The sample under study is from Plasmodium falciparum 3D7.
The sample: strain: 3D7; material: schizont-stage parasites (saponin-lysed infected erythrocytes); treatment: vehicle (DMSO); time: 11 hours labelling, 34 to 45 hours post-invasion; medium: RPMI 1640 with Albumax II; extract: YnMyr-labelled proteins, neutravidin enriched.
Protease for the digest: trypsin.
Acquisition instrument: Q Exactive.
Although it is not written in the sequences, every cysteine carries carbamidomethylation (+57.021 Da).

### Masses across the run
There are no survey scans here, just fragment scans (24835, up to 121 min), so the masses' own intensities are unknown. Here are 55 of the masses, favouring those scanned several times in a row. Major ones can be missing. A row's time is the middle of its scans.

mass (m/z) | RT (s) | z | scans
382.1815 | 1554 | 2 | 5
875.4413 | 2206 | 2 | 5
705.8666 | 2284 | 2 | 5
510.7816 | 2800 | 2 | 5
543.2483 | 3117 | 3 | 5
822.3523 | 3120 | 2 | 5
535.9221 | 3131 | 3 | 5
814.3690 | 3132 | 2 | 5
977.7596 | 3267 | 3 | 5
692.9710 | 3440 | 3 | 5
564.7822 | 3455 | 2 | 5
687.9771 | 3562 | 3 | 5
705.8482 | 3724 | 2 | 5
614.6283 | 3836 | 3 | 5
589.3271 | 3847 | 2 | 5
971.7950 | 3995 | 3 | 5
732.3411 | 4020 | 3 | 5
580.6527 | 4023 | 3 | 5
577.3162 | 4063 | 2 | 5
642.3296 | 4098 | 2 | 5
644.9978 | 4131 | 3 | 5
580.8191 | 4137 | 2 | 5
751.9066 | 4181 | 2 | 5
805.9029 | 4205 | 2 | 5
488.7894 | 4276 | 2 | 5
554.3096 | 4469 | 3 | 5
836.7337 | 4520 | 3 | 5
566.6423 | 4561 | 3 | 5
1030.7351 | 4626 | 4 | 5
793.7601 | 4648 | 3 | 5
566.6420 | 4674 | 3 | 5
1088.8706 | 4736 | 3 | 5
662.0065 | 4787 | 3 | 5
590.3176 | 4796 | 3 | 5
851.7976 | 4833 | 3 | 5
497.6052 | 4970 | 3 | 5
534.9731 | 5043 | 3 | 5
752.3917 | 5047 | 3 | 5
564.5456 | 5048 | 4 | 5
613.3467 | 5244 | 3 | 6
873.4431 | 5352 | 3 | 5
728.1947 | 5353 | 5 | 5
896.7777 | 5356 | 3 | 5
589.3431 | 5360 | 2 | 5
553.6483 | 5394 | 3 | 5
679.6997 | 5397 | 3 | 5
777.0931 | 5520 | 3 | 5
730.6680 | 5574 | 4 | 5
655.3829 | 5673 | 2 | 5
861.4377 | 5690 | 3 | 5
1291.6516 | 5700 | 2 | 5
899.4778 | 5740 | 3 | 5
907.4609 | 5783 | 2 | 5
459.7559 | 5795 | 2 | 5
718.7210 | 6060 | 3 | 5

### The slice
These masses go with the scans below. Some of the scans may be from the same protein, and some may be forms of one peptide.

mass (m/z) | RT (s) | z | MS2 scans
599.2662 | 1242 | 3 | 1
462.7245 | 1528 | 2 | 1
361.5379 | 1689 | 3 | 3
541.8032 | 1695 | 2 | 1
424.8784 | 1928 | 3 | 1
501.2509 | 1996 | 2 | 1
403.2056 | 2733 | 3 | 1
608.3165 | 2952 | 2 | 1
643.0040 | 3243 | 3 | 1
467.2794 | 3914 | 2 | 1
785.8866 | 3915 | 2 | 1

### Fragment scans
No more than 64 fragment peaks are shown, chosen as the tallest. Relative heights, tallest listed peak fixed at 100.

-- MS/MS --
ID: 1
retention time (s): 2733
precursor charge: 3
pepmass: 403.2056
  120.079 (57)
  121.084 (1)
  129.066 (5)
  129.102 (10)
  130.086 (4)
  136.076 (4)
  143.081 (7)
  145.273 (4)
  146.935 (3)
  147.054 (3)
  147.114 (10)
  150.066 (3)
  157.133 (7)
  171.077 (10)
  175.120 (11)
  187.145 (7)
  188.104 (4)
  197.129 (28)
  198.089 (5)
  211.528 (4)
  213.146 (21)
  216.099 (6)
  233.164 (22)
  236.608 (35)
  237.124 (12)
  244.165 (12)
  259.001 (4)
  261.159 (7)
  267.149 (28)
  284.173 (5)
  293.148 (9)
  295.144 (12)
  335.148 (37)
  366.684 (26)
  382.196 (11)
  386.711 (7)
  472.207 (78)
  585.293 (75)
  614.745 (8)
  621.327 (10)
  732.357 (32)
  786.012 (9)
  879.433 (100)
Interpreted peaks: 120.079: imm F; 175.120: y1; 188.104: a2; 198.089: b2-H2O; 216.099: b2; 233.164: IF-CO internal; 236.608: y3++; 261.159: IF internal; 267.149: FF-CO internal; 293.148: y4++; 295.144: FF internal; 335.148: y2; 366.684: y5++; 472.207: y3; 585.293: y4; 732.357: y5; 879.433: y6
Proposed peptide: NTIFFIHCR, very strong
Source protein: Protein phosphatase, putative (PF3D7_1127000, Q8II93)

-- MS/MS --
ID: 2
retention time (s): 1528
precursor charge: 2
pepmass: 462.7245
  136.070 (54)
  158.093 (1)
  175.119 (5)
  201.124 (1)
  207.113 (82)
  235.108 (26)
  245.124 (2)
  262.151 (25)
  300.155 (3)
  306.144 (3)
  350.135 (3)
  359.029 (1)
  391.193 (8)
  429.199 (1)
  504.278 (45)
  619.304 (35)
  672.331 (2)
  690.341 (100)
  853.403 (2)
Interpreted peaks: 158.093: y1-NH3; 175.119: y1; 207.113: a2; 235.108: b2; 245.124: y2-NH3; 262.151: y2; 300.155: ADI internal; 306.144: b3; 350.135: YAD internal; 391.193: y3; 429.199: ADIE internal; 504.278: y4; 619.304: y5; 672.331: y6-H2O; 690.341: y6; 853.403: y7
Proposed peptide: AYADIESR, very strong
Source protein: Nucleoside transporter 1 (NT1, Q8IDM6)

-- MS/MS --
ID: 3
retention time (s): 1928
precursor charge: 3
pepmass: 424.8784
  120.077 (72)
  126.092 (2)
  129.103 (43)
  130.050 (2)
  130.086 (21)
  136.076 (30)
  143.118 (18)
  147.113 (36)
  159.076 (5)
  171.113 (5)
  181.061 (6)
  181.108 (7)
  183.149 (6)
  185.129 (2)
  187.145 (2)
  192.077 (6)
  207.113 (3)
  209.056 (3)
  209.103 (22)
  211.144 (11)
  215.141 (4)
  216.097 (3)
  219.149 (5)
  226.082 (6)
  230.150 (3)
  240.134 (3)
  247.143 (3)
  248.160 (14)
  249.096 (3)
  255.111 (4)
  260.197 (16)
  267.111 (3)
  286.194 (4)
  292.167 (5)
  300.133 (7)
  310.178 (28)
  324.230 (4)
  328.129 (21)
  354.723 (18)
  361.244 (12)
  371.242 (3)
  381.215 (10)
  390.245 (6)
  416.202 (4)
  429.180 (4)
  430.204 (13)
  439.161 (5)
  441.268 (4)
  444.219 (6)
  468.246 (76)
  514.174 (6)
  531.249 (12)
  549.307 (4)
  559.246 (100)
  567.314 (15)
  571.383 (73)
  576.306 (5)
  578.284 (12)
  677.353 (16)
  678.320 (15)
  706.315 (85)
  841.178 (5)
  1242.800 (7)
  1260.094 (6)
Interpreted peaks: 129.103: y1-H2O; 130.086: y1-NH3; 136.076: imm Y; 147.113: y1; 159.076: TG internal; 219.149: FV-CO internal; 247.143: FV internal; 255.111: b2-NH3; 292.167: y2-H2O; 310.178: y2; 381.215: y3; 430.204: b4; 444.219: RTGE internal; 468.246: y4; 531.249: a5; 549.307: y5-H2O; 559.246: b5; 567.314: y5; 678.320: a6; 706.315: b6
Proposed peptide: DRTGEFVSAYK, very strong
Source protein: Protein phosphatase, putative (PF3D7_1127000, Q8II93)

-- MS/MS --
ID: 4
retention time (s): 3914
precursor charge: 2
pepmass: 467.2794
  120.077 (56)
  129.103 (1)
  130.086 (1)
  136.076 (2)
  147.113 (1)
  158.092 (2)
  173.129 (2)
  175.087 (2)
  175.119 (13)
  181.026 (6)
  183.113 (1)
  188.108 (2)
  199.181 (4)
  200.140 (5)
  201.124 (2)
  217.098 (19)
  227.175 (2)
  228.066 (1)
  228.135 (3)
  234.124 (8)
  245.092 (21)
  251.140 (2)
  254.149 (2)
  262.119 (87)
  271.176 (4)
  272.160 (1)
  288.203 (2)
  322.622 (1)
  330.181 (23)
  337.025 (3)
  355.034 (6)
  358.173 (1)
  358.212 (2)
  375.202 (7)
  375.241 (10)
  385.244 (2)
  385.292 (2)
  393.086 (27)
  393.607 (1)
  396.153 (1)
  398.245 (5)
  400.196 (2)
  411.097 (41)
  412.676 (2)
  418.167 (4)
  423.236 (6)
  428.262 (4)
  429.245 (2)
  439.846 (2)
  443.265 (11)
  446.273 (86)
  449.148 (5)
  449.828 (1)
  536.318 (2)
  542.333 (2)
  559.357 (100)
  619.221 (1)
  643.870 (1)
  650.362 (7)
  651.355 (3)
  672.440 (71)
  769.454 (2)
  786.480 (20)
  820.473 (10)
Interpreted peaks: 158.092: y1-NH3; 173.129: SL-CO internal; 175.119: y1; 183.113: SL-H2O internal; 199.181: IL-CO internal; 200.140: NI-CO internal; 201.124: SL internal; 227.175: IL internal; 228.135: NI internal; 234.124: a2; 245.092: b2-NH3; 254.149: LAS-H2O internal; 262.119: b2; 271.176: y2-NH3; 272.160: LAS internal; 288.203: y2; 358.173: b3-NH3; 358.212: y3-NH3; 375.202: b3; 385.244: ILAS internal; 428.262: y4-H2O; 429.245: y4-NH3; 446.273: y4; 542.333: y5-NH3; 559.357: y5; 672.440: y6; 769.454: y7-NH3; 786.480: y7
Proposed peptide: FNILASLR, very strong
Source protein: very-long-chain (3R)-3-hydroxyacyl-CoA dehydratase (PF3D7_1331600, C0H5F1)

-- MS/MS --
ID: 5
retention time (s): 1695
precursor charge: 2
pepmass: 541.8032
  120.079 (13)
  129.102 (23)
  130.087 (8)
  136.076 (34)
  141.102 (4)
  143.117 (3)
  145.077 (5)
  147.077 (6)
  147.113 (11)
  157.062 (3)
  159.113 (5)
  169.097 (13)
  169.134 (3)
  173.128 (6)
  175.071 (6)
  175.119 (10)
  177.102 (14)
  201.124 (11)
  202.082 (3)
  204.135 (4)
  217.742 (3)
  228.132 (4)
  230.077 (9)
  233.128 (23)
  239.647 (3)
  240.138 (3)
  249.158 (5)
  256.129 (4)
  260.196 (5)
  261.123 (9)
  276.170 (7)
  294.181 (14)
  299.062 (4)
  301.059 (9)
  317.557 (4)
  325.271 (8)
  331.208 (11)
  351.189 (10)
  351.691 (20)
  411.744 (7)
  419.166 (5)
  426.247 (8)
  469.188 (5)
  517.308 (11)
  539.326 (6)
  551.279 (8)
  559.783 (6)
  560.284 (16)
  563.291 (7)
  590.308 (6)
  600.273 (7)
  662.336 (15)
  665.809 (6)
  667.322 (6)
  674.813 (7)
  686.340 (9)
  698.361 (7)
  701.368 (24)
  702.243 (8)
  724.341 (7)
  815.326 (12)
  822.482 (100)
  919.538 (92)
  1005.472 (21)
Interpreted peaks: 129.102: y1-H2O; 130.087: y1-NH3; 136.076: imm Y; 147.113: y1; 233.128: a2; 260.196: y2; 261.123: b2; 411.744: y7++; 563.291: PNLTH internal; 686.340: b6; 822.482: y7; 919.538: y8
Proposed peptide: YPPNLTHIK, strong
Source protein: Nucleoside transporter 1 (NT1, Q8IDM6)

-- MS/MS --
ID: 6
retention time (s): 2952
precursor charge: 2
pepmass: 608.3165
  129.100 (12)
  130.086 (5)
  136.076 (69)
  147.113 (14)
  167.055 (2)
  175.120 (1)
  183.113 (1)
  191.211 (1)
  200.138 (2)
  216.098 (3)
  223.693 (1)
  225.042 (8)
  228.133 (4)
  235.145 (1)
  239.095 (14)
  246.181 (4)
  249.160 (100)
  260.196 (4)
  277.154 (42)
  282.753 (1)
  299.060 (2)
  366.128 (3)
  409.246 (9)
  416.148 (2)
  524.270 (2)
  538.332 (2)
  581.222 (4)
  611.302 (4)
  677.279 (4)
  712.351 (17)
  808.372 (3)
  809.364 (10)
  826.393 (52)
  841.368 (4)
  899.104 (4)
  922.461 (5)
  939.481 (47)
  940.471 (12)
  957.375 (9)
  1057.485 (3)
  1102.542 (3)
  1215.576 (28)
Interpreted peaks: 130.086: y1-NH3; 136.076: imm Y; 147.113: y1; 200.138: IN-CO internal; 216.098: NT internal; 228.133: IN internal; 246.181: y2; 249.160: a2; 277.154: b2; 366.128: SDY internal; 409.246: y3; 524.270: y4; 611.302: y5; 712.351: y6; 809.364: y7-NH3; 826.393: y7; 939.481: y8; 1102.542: y9
Proposed peptide: LYINTSDYVK, very strong
Source protein: RING zinc finger protein, putative (PF3D7_0529900, Q8I3G9)

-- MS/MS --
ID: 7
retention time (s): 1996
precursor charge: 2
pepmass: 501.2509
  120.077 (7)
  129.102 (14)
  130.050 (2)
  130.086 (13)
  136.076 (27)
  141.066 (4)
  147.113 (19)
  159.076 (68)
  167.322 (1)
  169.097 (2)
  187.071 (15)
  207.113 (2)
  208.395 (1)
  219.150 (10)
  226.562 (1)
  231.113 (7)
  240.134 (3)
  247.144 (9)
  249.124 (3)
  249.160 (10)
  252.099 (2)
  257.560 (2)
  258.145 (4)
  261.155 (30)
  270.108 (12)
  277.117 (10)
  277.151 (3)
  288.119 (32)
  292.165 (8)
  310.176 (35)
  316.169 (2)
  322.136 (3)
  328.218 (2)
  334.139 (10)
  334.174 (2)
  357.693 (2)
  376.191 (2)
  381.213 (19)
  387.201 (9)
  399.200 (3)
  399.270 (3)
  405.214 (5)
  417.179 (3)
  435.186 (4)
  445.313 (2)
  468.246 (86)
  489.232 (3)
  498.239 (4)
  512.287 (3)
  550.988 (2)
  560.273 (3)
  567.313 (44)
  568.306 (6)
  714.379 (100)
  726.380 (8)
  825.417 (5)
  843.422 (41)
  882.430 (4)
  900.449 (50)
Against scan 3, this peptide measures about 271.13 Da lighter. The peaks in common include scan 3's y1, y2, y3, y4 and y5. Shifted by that mass: scan 3's b4 to 159.076 (b2 here), b5 to 288.119 (b3 here), b6 to 435.186 (b4 here).
Interpreted peaks: 129.102: y1-H2O; 130.086: y1-NH3; 136.076: imm Y; 141.066: b2-H2O; 147.113: y1; 159.076: b2; 187.071: GE internal; 219.150: FV-CO internal; 240.134: VSA-H2O internal; 247.144: FV internal; 249.124: EF-CO internal; 258.145: VSA internal; 270.108: b3-H2O; 277.117: EF internal; 288.119: b3; 292.165: y2-H2O; 310.176: y2; 334.139: GEF internal; 334.174: FVS internal; 357.693: y6++; 381.213: y3; 405.214: FVSA internal; 417.179: b4-H2O; 435.186: b4; 468.246: y4; 567.313: y5; 714.379: y6; 825.417: y7-H2O; 843.422: y7; 882.430: y8-H2O; 900.449: y8
Proposed peptide: TGEFVSAYK, very strong
Source protein: Protein phosphatase, putative (PF3D7_1127000, Q8II93)

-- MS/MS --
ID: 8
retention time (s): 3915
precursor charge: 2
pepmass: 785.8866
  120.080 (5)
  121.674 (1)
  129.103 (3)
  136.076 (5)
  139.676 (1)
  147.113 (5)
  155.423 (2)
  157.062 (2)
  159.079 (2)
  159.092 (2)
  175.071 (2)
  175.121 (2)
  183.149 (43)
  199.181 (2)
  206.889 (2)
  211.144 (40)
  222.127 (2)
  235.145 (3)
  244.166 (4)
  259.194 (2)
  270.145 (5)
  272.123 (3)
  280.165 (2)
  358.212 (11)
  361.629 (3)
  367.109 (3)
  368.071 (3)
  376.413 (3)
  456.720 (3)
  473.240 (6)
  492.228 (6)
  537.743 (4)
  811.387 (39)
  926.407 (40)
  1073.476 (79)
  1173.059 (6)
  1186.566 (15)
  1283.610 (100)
Interpreted peaks: 120.080: imm F; 129.103: y1-H2O; 136.076: imm Y; 147.113: y1; 157.062: b2-H2O; 175.071: b2; 183.149: IP-CO internal; 211.144: IP internal; 270.145: b3-H2O; 272.123: N[Deamidated]GV internal; 358.212: PLF internal; 473.240: PLFN[Deamidated] internal; 492.228: y4; 811.387: y7; 926.407: y8; 1073.476: y9; 1186.566: y10; 1283.610: y11
Proposed peptide: SSIPLFN[Deamidated]GVYSEEK, very strong
Source protein: Protein phosphatase, putative (PF3D7_1127000, Q8II93)

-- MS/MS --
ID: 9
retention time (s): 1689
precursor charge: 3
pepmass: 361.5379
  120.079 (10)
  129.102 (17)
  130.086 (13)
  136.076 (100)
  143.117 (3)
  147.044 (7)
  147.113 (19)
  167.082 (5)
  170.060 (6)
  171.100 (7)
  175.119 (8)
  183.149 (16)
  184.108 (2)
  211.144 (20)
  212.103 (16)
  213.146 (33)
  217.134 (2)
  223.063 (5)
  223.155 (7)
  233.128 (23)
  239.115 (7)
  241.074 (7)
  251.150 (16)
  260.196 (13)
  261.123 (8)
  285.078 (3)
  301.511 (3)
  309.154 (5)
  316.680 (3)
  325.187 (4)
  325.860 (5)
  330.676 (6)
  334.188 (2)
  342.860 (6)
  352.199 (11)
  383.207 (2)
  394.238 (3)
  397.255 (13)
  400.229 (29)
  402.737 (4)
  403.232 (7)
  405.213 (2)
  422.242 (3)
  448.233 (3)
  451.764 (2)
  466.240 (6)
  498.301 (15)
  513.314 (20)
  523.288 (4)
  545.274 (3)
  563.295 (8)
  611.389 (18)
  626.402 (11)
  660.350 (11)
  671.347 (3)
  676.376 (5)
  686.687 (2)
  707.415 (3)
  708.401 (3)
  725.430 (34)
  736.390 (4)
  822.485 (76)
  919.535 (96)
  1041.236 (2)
The same neutral mass as scan 5, at another charge and at about the same time. Shared peaks include scan 5's b2, y1, y2, y7 and y8.
Interpreted peaks: 129.102: y1-H2O; 130.086: y1-NH3; 136.076: imm Y; 147.113: y1; 184.108: PN-CO internal; 212.103: PN internal; 223.155: HI-CO internal; 233.128: a2; 239.115: TH internal; 251.150: HI internal; 260.196: y2; 261.123: b2; 309.154: PPN internal; 325.187: PNL internal; 334.188: LTH-H2O internal; 352.199: LTH internal; 397.255: y3; 402.737: y7-H2O++; 403.232: y7-NH3++; 422.242: PPNL internal; 451.764: y8-NH3++; 466.240: NLTH internal; 498.301: y4; 523.288: PPNLT internal; 563.295: PNLTH internal; 611.389: y5; 660.350: PPNLTH internal; 676.376: PNLTHI internal; 707.415: y6-H2O; 708.401: y6-NH3; 725.430: y6; 822.485: y7; 919.535: y8
Proposed peptide: YPPNLTHIK, very strong
Source protein: Nucleoside transporter 1 (NT1, Q8IDM6)

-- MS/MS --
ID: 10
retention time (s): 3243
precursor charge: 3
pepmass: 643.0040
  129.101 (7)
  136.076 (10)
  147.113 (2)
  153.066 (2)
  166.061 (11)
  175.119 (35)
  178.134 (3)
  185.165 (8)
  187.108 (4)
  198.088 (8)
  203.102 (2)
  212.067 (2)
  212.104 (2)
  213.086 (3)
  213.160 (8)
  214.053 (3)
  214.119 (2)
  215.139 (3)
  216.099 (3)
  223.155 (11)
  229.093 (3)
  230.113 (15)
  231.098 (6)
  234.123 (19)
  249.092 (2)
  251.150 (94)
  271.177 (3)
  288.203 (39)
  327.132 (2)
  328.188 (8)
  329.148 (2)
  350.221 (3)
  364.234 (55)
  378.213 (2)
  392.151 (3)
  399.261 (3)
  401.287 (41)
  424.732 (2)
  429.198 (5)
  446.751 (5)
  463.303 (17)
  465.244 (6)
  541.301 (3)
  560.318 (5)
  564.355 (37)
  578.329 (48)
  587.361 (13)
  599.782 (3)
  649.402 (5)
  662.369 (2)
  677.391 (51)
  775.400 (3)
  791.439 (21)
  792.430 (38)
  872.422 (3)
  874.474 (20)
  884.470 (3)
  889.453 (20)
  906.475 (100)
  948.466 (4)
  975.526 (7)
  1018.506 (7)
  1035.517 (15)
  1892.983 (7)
Interpreted peaks: 136.076: imm Y; 175.119: y1; 185.165: IV-CO internal; 198.088: NT-H2O internal; 203.102: TE-CO internal; 213.086: TE-H2O internal; 213.160: IV internal; 214.119: VN internal; 216.099: NT internal; 223.155: a2; 229.093: NN internal; 231.098: TE internal; 251.150: b2; 271.177: y2-NH3; 288.203: y2; 328.188: IVD internal; 329.148: DVN internal; 350.221: HIV internal; 364.234: b3; 401.287: y3; 446.751: b8++; 463.303: b4; 465.244: HIVD internal; 560.318: b5-H2O; 564.355: y4; 578.329: b5; 649.402: a6; 677.391: b6; 775.400: y6-NH3; 791.439: b7; 792.430: y6; 874.474: b8-H2O; 889.453: y7-NH3; 906.475: y7; 1018.506: y8-NH3; 1035.517: y8
Proposed peptide: LHIVDVNTENNNYILR, very strong
Source protein: Protein phosphatase, putative (PF3D7_1127000, Q8II93)

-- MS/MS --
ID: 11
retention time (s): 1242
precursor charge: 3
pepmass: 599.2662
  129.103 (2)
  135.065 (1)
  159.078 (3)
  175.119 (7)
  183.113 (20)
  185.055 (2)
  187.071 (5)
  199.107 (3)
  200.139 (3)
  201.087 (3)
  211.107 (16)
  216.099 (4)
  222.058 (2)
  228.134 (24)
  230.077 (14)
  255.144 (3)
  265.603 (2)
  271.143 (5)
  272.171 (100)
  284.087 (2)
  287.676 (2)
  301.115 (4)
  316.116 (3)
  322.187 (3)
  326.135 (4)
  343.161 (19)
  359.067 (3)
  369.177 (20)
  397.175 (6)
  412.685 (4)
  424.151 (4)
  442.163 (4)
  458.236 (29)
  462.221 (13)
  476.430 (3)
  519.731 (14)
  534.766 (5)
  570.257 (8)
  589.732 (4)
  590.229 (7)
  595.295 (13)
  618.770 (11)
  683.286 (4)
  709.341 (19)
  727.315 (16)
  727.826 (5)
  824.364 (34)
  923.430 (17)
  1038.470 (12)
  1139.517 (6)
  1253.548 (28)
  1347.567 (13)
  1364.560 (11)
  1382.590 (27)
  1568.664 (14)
Interpreted peaks: 159.078: DA-CO internal; 175.119: y1; 187.071: DA internal; 200.139: a2; 201.087: AE internal; 211.107: b2-NH3; 216.099: NT internal; 228.134: b2; 230.077: ND internal; 255.144: y2-NH3; 272.171: y2; 301.115: NDA internal; 316.116: DAE internal; 326.135: b3-NH3; 343.161: b3; 397.175: b4-NH3; 412.685: y7++; 458.236: y4; 462.221: y8++; 519.731: y9++; 570.257: y10++; 595.295: y5; 618.770: y11-NH3++; 683.286: y12-NH3++; 709.341: y6; 727.315: y13++; 824.364: y7; 923.430: y8; 1038.470: y9; 1139.517: y10; 1253.548: y11; 1382.590: y12; 1568.664: y14
Proposed peptide: LNDAENTDVDNHGEPR, very strong
Source protein: Protein phosphatase, putative (PF3D7_1127000, Q8II93)

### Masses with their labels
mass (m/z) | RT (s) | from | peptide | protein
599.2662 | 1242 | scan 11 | LNDAENTDVDNHGEPR | Protein phosphatase, putative (Q8II93)
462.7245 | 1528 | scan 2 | AYADIESR | NT1
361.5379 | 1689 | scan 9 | YPPNLTHIK | NT1
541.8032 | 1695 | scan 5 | YPPNLTHIK | NT1
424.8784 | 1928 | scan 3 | DRTGEFVSAYK | Protein phosphatase, putative (Q8II93)
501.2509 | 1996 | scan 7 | TGEFVSAYK | Protein phosphatase, putative (Q8II93)
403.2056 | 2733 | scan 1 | NTIFFIHCR | Protein phosphatase, putative (Q8II93)
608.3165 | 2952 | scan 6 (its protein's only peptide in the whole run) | LYINTSDYVK | RING zinc finger protein, putative (Q8I3G9) (rests on one peptide)
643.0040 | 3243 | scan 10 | LHIVDVNTENNNYILR | Protein phosphatase, putative (Q8II93)
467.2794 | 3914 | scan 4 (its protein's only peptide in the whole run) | FNILASLR | very-long-chain (3R)-3-hydroxyacyl-CoA dehydratase (C0H5F1) (rests on one peptide)
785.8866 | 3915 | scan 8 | SSIPLFN[Deamidated]GVYSEEK | Protein phosphatase, putative (Q8II93)

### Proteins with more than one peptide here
- Scans 1, 3, 7, 8, 10 and 11: 6 peptides of Protein phosphatase, putative (PF3D7_1127000, Q8II93). These scans cover residues 5-20, 85-114, 214-222 and 226-236 of its 287 residues.
- Scans 2, 5 and 9: 2 peptides of Nucleoside transporter 1 (NT1, Q8IDM6). These scans cover residues 10-17 and 292-300 of its 422 residues.